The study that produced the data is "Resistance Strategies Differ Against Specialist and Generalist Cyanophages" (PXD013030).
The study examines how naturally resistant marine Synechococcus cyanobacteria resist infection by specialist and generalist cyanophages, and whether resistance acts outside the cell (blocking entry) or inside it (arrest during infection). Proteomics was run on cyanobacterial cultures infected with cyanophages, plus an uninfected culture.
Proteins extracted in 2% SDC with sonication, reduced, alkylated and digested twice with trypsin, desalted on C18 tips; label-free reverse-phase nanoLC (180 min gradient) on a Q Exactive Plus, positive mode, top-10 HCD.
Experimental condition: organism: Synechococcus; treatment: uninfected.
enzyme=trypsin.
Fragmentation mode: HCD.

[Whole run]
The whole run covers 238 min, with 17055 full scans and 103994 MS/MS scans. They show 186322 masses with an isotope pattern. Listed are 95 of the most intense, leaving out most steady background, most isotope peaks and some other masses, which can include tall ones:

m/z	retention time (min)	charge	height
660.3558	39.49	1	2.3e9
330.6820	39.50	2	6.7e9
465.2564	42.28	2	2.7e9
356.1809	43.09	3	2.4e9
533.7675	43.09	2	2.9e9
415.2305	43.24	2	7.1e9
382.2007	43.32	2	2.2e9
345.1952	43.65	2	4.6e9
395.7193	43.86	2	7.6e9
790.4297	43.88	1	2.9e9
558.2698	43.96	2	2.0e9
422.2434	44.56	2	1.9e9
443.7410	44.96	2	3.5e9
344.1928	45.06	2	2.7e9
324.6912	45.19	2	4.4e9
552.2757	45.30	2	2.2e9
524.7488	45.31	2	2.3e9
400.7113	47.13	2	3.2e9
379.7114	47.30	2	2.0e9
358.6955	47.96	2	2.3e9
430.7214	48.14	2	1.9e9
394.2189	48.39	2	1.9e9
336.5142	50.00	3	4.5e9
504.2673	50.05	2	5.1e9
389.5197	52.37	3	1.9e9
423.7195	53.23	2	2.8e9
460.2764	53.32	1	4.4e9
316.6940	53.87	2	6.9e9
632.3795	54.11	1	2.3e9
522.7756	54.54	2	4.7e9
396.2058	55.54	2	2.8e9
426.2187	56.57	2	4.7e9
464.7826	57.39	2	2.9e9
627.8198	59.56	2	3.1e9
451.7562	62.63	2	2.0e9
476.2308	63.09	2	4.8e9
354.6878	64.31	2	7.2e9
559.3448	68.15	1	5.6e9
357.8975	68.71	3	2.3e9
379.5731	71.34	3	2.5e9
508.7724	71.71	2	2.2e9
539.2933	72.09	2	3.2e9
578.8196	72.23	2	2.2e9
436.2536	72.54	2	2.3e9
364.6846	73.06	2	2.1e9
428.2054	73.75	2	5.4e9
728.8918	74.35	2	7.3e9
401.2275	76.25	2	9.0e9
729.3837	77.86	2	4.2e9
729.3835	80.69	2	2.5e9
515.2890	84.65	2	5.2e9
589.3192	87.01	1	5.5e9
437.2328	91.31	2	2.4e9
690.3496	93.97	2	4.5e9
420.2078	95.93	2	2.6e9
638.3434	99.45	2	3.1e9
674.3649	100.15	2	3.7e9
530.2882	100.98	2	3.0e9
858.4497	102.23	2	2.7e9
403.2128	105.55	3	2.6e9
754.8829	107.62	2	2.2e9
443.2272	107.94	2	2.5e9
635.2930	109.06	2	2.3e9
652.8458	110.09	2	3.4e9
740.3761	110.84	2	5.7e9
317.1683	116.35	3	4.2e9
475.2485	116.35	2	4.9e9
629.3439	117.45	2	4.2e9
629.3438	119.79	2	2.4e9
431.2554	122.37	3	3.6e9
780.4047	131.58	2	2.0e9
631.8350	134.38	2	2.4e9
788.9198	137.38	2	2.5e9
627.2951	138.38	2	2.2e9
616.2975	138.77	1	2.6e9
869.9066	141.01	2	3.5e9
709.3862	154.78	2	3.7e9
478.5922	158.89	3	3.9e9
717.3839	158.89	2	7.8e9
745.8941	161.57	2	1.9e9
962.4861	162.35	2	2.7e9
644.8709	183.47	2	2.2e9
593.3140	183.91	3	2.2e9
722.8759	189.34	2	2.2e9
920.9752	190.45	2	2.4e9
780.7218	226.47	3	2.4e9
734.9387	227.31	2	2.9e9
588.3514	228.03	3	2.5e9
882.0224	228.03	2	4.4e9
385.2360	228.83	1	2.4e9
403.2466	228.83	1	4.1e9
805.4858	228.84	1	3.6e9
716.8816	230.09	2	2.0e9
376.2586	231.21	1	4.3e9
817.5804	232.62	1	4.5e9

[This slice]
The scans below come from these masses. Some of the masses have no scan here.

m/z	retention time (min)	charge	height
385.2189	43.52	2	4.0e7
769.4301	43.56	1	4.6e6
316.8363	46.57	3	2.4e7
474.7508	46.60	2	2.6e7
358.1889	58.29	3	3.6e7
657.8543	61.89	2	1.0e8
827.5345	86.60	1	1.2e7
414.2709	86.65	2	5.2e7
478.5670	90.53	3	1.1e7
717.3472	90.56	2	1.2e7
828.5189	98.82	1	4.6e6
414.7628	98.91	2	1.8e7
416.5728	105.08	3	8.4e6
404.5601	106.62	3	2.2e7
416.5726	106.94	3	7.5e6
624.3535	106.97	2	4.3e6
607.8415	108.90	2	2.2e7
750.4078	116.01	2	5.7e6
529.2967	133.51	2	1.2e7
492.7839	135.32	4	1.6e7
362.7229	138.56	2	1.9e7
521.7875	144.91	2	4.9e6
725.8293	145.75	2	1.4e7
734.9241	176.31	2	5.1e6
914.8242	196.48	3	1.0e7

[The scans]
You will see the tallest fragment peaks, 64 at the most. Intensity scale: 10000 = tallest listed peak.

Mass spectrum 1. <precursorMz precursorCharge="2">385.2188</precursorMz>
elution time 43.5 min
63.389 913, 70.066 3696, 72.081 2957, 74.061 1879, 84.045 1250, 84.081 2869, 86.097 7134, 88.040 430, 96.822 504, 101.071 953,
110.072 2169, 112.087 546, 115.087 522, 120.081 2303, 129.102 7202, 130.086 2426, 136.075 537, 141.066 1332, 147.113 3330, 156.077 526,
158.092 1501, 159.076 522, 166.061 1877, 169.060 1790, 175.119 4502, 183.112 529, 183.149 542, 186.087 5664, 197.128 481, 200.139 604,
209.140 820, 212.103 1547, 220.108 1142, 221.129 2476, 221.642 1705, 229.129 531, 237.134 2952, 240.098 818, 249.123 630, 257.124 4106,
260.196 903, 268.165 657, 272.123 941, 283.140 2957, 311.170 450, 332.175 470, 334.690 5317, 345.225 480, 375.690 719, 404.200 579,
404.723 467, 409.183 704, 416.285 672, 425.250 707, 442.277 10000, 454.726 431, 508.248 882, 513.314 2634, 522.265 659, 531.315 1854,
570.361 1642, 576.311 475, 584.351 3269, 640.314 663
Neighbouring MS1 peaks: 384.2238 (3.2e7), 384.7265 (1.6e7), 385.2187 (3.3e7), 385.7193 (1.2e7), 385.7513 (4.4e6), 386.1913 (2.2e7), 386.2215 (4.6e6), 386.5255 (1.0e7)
Putative IDs:
  ANAAPVAR: confident
Peak labels: 175.119 = y1+; 345.225 = y3+; 442.277 = y4+; 221.642 = y4++; 513.314 = y5+; 584.351 = y6+; 186.087 = b2+; 257.124 = b3+; 425.250 = y4-NH3+; 169.060 = b2-NH3+; 240.098 = b3-NH3+; 158.092 = a2+; 229.129 = a3+; 268.165 = APV internal; 70.066 = P immonium; 72.081 = V immonium; 112.087 = R-NH3 immonium

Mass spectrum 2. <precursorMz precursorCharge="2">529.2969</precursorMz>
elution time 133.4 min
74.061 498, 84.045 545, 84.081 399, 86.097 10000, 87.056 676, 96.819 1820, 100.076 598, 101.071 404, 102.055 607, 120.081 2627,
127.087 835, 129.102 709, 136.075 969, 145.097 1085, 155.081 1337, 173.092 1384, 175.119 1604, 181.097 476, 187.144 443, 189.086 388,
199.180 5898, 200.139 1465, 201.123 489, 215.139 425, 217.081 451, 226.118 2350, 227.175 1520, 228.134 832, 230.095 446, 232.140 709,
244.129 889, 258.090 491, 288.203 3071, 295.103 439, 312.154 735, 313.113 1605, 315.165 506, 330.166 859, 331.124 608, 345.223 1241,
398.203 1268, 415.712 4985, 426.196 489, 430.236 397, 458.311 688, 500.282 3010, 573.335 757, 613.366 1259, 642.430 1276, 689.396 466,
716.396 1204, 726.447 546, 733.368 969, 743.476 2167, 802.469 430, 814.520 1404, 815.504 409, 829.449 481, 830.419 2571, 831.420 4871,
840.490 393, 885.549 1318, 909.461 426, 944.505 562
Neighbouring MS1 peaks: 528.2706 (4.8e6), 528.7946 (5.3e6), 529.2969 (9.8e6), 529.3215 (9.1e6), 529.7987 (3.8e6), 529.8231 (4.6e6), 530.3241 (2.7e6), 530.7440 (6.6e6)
Putative IDs:
  LIPC[+57.0215]LDVAR selected as M+1: confident
Peak labels: 175.119 = y1+; 345.223 = y3+; 573.335 = y5+; 733.368 = y6+; 830.419 = y7+; 415.712 = y7++; 227.175 = b2+; 199.180 = a2+; 86.097 = L/I immonium; 831.420 = y7+ 13C

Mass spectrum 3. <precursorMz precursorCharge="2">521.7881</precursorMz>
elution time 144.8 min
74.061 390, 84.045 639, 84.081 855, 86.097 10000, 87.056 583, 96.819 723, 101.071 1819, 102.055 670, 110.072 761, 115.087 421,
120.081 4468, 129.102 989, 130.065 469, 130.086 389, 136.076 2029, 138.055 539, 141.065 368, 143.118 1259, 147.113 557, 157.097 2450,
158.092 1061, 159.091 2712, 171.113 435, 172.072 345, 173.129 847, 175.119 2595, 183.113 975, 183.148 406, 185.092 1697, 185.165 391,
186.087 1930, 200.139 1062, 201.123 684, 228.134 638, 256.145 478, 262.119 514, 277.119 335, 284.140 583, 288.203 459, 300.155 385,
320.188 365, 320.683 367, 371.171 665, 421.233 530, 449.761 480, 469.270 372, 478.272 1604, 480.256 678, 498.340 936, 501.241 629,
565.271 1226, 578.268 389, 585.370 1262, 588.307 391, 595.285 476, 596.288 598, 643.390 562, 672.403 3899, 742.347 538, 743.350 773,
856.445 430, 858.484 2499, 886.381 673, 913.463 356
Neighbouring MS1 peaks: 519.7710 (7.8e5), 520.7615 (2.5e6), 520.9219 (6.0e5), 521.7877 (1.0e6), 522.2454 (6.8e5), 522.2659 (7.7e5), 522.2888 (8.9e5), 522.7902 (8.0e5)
Putative IDs:
  SPWSSPLLR: confident
Peak labels: 175.119 = y1+; 288.203 = y2+; 498.340 = y4+; 585.370 = y5+; 672.403 = y6+; 858.484 = y7+; 478.272 = y8++; 185.092 = b2+; 371.171 = b3+; 158.092 = y1-NH3+; 421.233 = y7-NH3++; 469.270 = y8-H2O++; 157.097 = a2+; 256.145 = PW-CO internal; 284.140 = PW internal; 86.097 = L/I immonium; 159.091 = W immonium

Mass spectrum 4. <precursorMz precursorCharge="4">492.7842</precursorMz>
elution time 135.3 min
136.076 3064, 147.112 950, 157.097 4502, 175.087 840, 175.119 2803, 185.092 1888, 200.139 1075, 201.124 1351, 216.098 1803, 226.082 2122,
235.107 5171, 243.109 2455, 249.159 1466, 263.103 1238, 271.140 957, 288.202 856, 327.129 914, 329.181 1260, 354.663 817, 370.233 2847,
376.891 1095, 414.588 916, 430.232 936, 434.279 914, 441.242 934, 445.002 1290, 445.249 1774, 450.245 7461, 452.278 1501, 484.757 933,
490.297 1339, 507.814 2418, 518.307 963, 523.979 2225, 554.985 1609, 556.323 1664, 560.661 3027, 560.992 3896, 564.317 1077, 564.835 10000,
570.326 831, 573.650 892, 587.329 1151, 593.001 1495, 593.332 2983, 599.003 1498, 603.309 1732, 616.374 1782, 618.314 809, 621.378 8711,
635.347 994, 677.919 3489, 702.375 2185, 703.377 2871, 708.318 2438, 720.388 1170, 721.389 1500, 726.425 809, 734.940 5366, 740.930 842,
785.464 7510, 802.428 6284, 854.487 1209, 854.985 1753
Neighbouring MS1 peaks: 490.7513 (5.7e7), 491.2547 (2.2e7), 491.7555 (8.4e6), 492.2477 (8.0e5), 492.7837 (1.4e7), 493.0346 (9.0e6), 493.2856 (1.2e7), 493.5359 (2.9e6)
Putative IDs:
  GVNQTNLLNFKPTRPIR: confident
Peak labels: 175.119 = y1+; 288.202 = y2+; 370.233 = y6++; 434.279 = y7++; 507.814 = y8++; 564.835 = y9++; 376.891 = y9+++; 621.378 = y10++; 414.588 = y10+++; 677.919 = y11++; 452.278 = y11+++; 734.940 = y12++; 490.297 = y12+++; 785.464 = y13++; 523.979 = y13+++; 157.097 = b2+; 271.140 = b3+; 556.323 = y9-NH3++; 726.425 = y12-NH3++; 216.098 = TN internal; 243.109 = NQ internal; 329.181 = TNL internal

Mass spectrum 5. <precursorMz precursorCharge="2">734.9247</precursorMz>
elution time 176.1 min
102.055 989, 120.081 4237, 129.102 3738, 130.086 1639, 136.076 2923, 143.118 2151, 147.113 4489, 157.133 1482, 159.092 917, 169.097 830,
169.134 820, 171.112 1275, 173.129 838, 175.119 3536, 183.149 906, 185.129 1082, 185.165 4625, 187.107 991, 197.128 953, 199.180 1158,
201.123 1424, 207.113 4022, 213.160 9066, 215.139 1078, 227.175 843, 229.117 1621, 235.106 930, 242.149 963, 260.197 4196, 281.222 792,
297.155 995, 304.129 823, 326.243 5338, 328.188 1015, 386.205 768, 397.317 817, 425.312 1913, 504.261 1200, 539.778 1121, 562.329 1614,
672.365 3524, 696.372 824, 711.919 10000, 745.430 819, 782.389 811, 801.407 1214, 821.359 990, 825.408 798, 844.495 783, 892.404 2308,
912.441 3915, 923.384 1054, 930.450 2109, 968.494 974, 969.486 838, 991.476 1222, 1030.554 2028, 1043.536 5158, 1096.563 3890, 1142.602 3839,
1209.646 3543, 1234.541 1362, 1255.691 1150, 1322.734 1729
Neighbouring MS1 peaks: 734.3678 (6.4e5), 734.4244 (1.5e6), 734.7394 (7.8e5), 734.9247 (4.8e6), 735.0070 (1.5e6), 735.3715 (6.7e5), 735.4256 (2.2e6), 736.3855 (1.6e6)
Putative IDs: none found

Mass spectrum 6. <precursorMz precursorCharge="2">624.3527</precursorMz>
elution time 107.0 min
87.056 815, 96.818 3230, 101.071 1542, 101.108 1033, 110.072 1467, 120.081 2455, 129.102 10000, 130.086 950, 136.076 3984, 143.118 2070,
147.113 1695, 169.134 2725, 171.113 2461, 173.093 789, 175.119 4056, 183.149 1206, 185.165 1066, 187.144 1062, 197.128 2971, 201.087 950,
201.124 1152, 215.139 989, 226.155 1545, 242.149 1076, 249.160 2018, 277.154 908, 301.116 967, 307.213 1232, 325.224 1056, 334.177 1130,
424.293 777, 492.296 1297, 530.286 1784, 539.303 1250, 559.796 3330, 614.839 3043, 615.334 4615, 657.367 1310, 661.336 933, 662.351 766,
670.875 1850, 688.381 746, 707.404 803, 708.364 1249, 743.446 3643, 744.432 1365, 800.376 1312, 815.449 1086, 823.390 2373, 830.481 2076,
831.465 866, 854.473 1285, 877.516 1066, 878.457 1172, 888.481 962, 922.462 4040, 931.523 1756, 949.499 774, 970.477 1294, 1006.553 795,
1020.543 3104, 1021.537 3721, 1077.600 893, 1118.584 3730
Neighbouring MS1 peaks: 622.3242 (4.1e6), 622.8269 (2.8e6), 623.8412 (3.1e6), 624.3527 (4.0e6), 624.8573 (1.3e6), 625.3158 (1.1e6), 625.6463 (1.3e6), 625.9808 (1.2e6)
Putative IDs:
  VAAEAVLSMTKK: probable
Peak labels: 147.113 = y1+; 707.404 = y6+; 877.516 = y8+; 1006.553 = y9+; 1077.600 = y10+; 539.303 = y10++; 171.113 = b2+; 242.149 = b3+; 129.102 = y1-H2O+; 130.086 = y1-NH3+; 143.118 = a2+; 101.108 = K immonium

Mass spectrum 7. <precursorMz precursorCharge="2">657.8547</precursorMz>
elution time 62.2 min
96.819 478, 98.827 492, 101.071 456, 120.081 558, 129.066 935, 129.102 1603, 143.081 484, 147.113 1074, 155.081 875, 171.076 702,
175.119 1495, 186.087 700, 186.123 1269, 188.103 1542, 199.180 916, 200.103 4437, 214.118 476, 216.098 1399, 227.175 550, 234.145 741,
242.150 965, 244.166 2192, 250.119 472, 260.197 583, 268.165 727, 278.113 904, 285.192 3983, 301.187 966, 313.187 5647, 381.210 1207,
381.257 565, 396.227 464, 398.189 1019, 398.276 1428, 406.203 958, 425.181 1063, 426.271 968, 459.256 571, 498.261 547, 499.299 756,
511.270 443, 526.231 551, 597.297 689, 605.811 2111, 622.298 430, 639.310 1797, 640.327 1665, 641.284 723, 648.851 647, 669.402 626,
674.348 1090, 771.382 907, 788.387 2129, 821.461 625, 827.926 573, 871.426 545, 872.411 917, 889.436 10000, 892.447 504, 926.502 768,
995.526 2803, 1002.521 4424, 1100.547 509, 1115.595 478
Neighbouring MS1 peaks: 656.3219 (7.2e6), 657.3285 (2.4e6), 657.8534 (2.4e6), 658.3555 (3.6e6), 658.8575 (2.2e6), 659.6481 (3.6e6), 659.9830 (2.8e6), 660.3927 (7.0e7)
Putative IDs:
  AGALITNTNSQPK: confident
Peak labels: 147.113 = y1+; 244.166 = y2+; 459.256 = y4+; 674.348 = y6+; 788.387 = y7+; 889.436 = y8+; 1002.521 = y9+; 1115.595 = y10+; 129.066 = b2+; 200.103 = b3+; 313.187 = b4+; 426.271 = b5+; 129.102 = y1-H2O+; 871.426 = y8-H2O+; 872.411 = y8-NH3+; 101.071 = a2+; 285.192 = a4+; 398.276 = a5+; 648.851 = precursor-H2O++; 188.103 = TN-CO internal; 199.180 = LI-CO internal; 216.098 = TN internal; 227.175 = LI internal; 242.150 = GAL internal

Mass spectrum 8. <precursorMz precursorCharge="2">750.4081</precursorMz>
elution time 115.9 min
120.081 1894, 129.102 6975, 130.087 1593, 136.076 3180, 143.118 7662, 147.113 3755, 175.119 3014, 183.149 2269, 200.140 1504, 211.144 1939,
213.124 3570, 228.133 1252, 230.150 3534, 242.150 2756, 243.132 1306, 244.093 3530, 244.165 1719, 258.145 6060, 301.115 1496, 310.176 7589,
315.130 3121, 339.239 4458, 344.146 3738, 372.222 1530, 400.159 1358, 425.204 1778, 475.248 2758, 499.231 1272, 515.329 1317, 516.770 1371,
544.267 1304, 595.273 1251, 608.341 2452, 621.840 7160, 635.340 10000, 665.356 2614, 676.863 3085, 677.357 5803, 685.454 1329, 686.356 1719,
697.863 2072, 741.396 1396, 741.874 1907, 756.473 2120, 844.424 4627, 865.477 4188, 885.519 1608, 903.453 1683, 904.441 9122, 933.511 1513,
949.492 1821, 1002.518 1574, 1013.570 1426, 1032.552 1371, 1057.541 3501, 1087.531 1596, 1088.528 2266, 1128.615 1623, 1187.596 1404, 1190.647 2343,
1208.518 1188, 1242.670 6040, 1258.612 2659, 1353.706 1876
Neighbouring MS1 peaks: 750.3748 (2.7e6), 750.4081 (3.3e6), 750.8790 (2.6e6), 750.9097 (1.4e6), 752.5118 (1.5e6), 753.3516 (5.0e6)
Putative IDs:
  [+57.0215]-LSPIKPGDPIDYK: likely
Peak labels: 147.113 = y1+; 310.176 = y2+; 425.204 = y3+; 635.340 = y5+; 904.441 = y8+; 516.770 = y9++; 1242.670 = y11+; 621.840 = y11++; 665.356 = y12++; 258.145 = b2+; 865.477 = b8+; 1190.647 = b11+; 1353.706 = b12+; 677.357 = b12++; 129.102 = y1-H2O+; 130.087 = y1-NH3+; 143.118 = a1+; 230.150 = a2+; 741.396 = precursor-H2O++; 183.149 = PI-CO internal; 211.144 = PI internal; 339.239 = PIK internal; 595.273 = PGDPID internal; 608.341 = PIKPGD internal; 136.076 = Y immonium

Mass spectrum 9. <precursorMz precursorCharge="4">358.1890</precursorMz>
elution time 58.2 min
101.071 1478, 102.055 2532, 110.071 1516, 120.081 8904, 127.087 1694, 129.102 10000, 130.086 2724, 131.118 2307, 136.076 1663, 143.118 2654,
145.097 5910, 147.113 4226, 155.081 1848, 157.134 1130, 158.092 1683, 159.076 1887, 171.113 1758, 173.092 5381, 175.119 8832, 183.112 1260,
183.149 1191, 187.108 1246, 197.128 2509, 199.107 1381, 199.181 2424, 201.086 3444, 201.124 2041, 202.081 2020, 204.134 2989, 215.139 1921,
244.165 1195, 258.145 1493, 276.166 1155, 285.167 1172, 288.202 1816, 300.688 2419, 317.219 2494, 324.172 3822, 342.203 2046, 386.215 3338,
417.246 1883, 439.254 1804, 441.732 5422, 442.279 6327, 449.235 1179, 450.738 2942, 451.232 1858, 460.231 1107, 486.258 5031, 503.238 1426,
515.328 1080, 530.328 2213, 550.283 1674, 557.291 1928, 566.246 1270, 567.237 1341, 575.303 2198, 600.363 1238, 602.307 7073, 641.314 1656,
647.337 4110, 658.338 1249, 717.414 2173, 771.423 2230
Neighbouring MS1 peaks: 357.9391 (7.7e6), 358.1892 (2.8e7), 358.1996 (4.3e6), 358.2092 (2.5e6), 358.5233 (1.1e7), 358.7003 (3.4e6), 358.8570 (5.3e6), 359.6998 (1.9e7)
Putative IDs:
  LLDPASNAPTHHR selected as M+1: confident
Peak labels: 175.119 = y1+; 449.235 = y3+; 550.283 = y4+; 647.337 = y5+; 324.172 = y5++; 460.231 = y8++; 658.338 = y12++; 342.203 = b3+; 439.254 = b4+; 158.092 = y1-NH3+; 199.181 = a2+; 110.071 = H immonium

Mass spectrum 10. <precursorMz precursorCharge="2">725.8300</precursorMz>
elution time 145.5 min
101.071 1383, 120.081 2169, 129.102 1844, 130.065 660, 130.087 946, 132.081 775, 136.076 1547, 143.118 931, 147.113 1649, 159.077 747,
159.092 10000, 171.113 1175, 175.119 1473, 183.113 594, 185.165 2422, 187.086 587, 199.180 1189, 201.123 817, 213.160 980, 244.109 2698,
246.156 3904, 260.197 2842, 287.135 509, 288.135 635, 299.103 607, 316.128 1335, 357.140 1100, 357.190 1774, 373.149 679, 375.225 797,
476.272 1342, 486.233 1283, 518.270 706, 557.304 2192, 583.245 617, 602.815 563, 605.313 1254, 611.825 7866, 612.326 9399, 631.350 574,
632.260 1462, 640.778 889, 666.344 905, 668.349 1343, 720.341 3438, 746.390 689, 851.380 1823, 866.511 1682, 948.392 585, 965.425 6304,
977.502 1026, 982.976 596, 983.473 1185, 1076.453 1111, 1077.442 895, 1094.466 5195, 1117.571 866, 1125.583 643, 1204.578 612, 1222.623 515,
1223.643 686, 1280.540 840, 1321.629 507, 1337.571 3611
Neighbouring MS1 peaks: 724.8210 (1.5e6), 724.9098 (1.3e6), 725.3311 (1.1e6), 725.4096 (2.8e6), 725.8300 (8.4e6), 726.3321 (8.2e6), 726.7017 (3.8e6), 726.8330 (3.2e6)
Putative IDs:
  IGWENMDETDLK: confident
Peak labels: 147.113 = y1+; 260.197 = y2+; 375.225 = y3+; 476.272 = y4+; 605.313 = y5+; 720.341 = y6+; 851.380 = y7+; 965.425 = y8+; 1094.466 = y9+; 1280.540 = y10+; 640.778 = y10++; 1337.571 = y11+; 171.113 = b2+; 357.190 = b3+; 486.233 = b4+; 129.102 = y1-H2O+; 130.087 = y1-NH3+; 948.392 = y8-NH3+; 1077.442 = y9-NH3+; 632.260 = y10-NH3++; 583.245 = b5-NH3+; 143.118 = a2+; 244.109 = GW internal; 288.135 = WE-CO internal; 316.128 = WE internal; 373.149 = GWE internal; 159.092 = W immonium

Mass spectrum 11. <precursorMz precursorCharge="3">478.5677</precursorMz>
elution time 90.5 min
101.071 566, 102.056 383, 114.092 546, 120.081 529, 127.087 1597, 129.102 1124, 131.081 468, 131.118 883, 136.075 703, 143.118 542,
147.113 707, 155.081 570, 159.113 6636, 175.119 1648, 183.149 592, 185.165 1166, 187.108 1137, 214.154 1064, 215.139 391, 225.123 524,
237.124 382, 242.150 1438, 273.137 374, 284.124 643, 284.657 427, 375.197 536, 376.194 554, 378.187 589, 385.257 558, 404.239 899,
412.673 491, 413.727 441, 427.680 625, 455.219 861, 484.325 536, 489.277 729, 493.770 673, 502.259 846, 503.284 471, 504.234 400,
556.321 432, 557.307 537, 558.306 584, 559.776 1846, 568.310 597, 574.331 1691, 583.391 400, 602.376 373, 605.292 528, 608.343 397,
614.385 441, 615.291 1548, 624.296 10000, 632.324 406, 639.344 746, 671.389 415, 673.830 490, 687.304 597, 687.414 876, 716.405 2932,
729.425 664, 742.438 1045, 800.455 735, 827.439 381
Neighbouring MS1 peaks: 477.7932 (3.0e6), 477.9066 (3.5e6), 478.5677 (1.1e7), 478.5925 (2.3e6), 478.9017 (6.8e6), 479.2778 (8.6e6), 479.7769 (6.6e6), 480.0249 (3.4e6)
Putative IDs:
  SVEDRLETEAER: confident
Peak labels: 175.119 = y1+; 375.197 = y3+; 504.234 = y4+; 605.292 = y5+; 502.259 = y8++; 559.776 = y9++; 624.296 = y10++; 673.830 = y11++; 187.108 = b2+; 615.291 = y10-H2O++; 159.113 = a2+; 102.056 = E immonium

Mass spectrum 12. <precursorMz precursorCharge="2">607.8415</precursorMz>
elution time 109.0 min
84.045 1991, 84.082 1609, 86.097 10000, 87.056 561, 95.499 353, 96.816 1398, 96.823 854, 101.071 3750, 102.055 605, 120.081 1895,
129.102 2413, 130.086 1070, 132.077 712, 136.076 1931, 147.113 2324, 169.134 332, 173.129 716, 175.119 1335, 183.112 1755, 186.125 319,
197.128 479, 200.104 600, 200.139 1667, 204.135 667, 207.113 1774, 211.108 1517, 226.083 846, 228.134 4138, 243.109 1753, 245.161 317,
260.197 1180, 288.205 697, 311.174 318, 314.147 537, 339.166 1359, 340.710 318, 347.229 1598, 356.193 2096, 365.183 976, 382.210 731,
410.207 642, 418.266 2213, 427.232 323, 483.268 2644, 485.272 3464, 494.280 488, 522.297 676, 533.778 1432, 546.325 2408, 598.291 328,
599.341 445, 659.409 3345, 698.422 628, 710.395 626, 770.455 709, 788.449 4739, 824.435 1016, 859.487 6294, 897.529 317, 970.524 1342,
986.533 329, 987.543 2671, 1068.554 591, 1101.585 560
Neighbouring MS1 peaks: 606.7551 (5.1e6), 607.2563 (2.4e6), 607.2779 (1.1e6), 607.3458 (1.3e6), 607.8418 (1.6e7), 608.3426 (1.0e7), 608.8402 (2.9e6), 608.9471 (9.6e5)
Putative IDs:
  LNQAEIQASIK: confident
Peak labels: 147.113 = y1+; 260.197 = y2+; 347.229 = y3+; 418.266 = y4+; 546.325 = y5+; 659.409 = y6+; 788.449 = y7+; 859.487 = y8+; 987.543 = y9+; 494.280 = y9++; 1101.585 = y10+; 228.134 = b2+; 356.193 = b3+; 427.232 = b4+; 129.102 = y1-H2O+; 130.086 = y1-NH3+; 970.524 = y9-NH3+; 485.272 = y9-H2O++; 211.108 = b2-NH3+; 339.166 = b3-NH3+; 410.207 = b4-NH3+; 200.139 = a2+; 200.104 = QA internal; 243.109 = NQ internal; 314.147 = NQA internal; 84.045 = E-H2O immonium; 84.082 = K-NH3 immonium; 86.097 = L/I immonium; 87.056 = N immonium; 101.071 = Q immonium; 102.055 = E immonium

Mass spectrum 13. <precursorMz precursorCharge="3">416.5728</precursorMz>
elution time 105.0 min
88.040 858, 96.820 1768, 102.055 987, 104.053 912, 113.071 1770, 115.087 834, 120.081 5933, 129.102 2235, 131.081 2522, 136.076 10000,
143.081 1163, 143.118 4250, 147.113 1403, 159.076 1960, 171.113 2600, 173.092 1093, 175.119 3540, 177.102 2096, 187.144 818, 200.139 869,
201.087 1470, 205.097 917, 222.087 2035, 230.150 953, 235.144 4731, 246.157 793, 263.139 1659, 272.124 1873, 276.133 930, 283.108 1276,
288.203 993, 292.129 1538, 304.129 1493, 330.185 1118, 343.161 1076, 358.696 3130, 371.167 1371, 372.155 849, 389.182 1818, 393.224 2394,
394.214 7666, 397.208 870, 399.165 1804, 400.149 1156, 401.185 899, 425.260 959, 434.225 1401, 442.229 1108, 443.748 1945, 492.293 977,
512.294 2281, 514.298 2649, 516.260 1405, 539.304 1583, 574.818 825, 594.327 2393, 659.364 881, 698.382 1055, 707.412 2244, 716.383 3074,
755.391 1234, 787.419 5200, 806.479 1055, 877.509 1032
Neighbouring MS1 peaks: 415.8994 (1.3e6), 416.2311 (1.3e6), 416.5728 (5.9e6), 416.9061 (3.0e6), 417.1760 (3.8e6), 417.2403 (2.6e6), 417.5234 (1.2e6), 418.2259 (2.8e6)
The same neutral mass as scan 6, at another charge, but 2 min earlier. Recurring here: scan 6's b2+, y1+, y6+, y8+ and y10++.
Putative IDs:
  VAAEAVLSMTKK: confident
Peak labels: 147.113 = y1+; 594.327 = y5+; 707.412 = y6+; 806.479 = y7+; 877.509 = y8+; 539.304 = y10++; 574.818 = y11++; 171.113 = b2+; 442.229 = b5+; 129.102 = y1-H2O+; 143.118 = a2+; 102.055 = E immonium; 104.053 = M immonium

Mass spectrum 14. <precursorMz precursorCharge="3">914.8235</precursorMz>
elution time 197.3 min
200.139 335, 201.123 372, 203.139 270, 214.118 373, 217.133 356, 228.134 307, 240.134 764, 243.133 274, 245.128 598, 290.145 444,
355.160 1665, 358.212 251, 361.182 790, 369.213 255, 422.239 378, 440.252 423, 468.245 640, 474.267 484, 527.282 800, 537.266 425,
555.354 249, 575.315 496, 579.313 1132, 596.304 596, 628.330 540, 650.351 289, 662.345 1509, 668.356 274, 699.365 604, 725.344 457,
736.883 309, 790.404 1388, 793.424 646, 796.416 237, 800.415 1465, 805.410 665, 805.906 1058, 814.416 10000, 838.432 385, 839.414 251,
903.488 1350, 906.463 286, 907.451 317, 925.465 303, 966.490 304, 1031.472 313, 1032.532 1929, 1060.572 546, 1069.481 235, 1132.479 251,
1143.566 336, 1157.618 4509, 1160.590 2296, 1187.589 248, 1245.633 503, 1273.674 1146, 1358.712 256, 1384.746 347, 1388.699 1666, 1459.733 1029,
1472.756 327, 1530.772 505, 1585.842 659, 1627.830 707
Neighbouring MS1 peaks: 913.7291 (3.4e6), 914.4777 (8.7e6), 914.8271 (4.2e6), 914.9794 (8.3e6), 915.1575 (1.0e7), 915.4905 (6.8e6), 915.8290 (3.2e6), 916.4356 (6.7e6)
Putative IDs:
  AKIELSSATQSEINLPFITATPEGPK: probable
Peak labels: 527.282 = y5+; 628.330 = y6+; 699.365 = y7+; 800.415 = y8+; 1060.572 = y10+; 1157.618 = y11+; 579.313 = y11++; 1384.746 = y13+; 200.139 = b2+; 555.354 = b5+; 1245.633 = b12+; 1358.712 = b13+; 1472.756 = b14+; 736.883 = b14++; 1585.842 = b15+; 793.424 = b15++; 358.212 = LPF internal

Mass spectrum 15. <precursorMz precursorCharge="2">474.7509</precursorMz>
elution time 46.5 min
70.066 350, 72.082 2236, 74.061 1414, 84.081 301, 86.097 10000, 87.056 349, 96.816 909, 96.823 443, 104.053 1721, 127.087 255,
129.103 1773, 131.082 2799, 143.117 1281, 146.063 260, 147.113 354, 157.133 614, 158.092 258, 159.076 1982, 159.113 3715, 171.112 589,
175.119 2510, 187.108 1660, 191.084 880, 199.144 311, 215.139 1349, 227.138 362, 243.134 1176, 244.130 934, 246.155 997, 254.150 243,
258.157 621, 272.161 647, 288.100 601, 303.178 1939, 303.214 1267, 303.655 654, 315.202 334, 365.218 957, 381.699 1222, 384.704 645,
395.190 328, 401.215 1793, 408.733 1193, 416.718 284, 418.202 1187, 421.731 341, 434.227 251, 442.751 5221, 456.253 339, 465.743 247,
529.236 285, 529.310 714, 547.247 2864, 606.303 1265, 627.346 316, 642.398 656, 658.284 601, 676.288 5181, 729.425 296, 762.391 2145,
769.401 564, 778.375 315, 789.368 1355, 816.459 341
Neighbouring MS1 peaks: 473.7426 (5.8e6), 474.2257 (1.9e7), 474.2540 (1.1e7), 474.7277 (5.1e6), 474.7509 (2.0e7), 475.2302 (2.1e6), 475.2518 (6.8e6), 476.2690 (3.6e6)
Putative IDs:
  SVGVMGDKR: probable
Peak labels: 175.119 = y1+; 303.214 = y2+; 606.303 = y5+; 303.655 = y5++; 762.391 = y7+; 381.699 = y7++; 187.108 = b2+; 244.130 = b3+; 158.092 = y1-NH3+; 401.215 = y3-NH3+; 159.113 = a2+; 465.743 = precursor-H2O++; 72.082 = V immonium; 84.081 = K-NH3 immonium; 104.053 = M immonium

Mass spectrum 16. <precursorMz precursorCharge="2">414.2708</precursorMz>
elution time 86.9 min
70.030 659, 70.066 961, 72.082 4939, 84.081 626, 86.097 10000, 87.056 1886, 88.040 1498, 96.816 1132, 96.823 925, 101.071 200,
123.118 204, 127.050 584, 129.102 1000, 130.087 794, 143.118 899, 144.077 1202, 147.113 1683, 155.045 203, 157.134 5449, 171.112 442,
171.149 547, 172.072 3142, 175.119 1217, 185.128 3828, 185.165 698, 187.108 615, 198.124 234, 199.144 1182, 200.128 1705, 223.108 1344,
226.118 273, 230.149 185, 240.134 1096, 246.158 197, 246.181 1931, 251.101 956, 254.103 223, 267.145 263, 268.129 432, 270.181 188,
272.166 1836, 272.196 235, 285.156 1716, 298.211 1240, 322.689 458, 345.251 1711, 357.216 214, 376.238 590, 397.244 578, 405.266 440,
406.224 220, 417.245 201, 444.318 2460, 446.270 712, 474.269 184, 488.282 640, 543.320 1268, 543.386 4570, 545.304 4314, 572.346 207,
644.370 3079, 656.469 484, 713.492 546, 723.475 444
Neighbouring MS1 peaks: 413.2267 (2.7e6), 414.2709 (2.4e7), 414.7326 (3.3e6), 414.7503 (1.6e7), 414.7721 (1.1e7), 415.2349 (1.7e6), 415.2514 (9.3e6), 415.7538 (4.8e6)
Putative IDs:
  NGIVVVVK: confident
Peak labels: 147.113 = y1+; 246.181 = y2+; 345.251 = y3+; 444.318 = y4+; 543.386 = y5+; 272.196 = y5++; 656.469 = y6+; 713.492 = y7+; 172.072 = b2+; 285.156 = b3+; 129.102 = y1-H2O+; 130.087 = y1-NH3+; 155.045 = b2-NH3+; 267.145 = b3-H2O+; 268.129 = b3-NH3+; 87.056 = a1+; 144.077 = a2+; 405.266 = precursor-H2O++; 143.118 = GI-CO internal; 171.112 = GI internal; 171.149 = VV-CO internal; 199.144 = VV internal; 270.181 = GIV internal; 298.211 = VVV internal; 72.082 = V immonium; 84.081 = K-NH3 immonium; 86.097 = L/I immonium
Likely co-fragmented peptide: ALVGALER/2 at m/z 414.75, with 175.119 = y1+; 185.128 = b2+; 417.245 = y3+; 488.282 = y4+; 545.304 = y5+; 644.370 = y6+

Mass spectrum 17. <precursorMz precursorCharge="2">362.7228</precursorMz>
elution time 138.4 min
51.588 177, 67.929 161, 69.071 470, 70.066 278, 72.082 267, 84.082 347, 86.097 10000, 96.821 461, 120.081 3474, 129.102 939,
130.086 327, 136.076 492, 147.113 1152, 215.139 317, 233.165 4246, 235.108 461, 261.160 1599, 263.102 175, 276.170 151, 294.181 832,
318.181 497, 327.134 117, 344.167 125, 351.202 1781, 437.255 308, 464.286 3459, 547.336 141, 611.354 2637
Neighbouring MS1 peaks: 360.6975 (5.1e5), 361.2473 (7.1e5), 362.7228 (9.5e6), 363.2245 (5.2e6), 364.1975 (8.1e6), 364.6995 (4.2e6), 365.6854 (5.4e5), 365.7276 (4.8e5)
Putative IDs: unassigned

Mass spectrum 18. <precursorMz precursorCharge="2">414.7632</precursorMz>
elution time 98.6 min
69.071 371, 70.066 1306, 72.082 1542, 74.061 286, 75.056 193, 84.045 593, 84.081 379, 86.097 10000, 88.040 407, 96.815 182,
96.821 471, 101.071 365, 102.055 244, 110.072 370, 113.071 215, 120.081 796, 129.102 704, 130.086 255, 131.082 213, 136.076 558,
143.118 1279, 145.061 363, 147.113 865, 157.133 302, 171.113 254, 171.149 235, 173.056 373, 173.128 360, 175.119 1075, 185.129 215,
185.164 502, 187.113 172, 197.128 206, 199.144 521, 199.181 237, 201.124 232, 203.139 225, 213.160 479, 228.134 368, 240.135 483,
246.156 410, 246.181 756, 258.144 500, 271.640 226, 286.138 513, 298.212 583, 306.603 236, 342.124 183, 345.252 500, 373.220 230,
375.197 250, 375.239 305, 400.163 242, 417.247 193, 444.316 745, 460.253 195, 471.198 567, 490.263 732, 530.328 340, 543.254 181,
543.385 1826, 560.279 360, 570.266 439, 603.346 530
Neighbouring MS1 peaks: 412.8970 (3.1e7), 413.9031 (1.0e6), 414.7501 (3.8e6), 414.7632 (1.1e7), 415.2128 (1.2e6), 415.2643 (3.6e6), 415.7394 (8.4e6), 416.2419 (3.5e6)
Relative to scan 16, the neutral mass is about 0.98 Da heavier. Recurring here: scan 16's y1+, y2+, y3+, y4+ and y5+. Moved by the same mass: scan 16's b2+ to 173.056, b3+ to 286.138.
Putative IDs:
  N[+0.9840]GIVVVVK: confident
Peak labels: 147.113 = y1+; 246.181 = y2+; 345.252 = y3+; 444.316 = y4+; 543.385 = y5+; 173.056 = b2+; 286.138 = b3+; 129.102 = y1-H2O+; 130.086 = y1-NH3+; 88.040 = a1+; 145.061 = a2+; 258.144 = a3+; 143.118 = GI-CO internal; 171.113 = GI internal; 171.149 = VV-CO internal; 185.164 = IV-CO internal; 199.144 = VV internal; 213.160 = IV internal; 298.212 = VVV internal; 72.082 = V immonium; 84.081 = K-NH3 immonium; 86.097 = L/I immonium

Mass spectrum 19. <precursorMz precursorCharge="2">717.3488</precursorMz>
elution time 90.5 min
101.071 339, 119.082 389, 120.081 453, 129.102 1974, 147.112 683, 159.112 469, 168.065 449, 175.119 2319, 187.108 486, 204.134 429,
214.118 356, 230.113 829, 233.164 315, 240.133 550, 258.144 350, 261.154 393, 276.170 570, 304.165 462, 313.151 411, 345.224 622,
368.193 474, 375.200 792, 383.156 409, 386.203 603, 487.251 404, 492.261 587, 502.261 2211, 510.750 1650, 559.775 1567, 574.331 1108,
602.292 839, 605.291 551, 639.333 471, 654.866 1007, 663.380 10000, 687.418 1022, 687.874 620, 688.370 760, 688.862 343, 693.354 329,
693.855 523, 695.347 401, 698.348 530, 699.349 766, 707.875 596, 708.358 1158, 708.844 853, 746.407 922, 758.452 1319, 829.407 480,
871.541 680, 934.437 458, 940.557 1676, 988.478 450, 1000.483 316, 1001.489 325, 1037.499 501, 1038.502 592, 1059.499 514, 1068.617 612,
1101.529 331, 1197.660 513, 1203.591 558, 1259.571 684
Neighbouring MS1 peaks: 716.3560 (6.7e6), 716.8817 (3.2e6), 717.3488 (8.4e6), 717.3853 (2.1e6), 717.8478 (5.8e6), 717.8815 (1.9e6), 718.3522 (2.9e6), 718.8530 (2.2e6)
The same neutral mass as scan 11, at another charge and at about the same time. Recurring here: that scan's b2+, y1+, y3+, y5+, y8++ and y9++.
Putative IDs:
  SVEDRLETEAER: confident
Peak labels: 175.119 = y1+; 304.165 = y2+; 375.200 = y3+; 605.291 = y5+; 502.261 = y8++; 559.775 = y9++; 187.108 = b2+; 829.407 = b7+; 1059.499 = b9+; 1259.571 = b11+; 1101.529 = y9-NH3+; 159.112 = a2+; 708.844 = precursor-NH3++

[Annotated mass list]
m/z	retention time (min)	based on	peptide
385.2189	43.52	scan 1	ANAAPVAR
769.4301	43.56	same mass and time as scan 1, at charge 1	ANAAPVAR
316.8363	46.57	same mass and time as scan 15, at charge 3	SVGVMGDKR
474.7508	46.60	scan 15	SVGVMGDKR
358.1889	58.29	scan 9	LLDPASNAPTHHR selected as M+1
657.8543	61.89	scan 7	AGALITNTNSQPK
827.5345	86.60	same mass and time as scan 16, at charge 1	NGIVVVVK
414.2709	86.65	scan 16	NGIVVVVK
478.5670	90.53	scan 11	SVEDRLETEAER
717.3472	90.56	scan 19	SVEDRLETEAER
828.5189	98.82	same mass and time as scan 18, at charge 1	N[+0.9840]GIVVVVK
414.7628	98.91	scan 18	N[+0.9840]GIVVVVK
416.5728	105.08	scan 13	VAAEAVLSMTKK
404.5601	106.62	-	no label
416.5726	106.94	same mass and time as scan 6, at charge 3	VAAEAVLSMTKK
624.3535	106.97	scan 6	VAAEAVLSMTKK
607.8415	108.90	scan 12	LNQAEIQASIK
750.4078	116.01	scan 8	[+57.0215]-LSPIKPGDPIDYK (uncertain)
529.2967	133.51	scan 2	LIPC[+57.0215]LDVAR selected as M+1
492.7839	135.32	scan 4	GVNQTNLLNFKPTRPIR
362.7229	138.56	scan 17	no label
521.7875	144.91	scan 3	SPWSSPLLR
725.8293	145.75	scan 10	IGWENMDETDLK
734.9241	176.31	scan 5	no label
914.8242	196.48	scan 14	AKIELSSATQSEINLPFITATPEGPK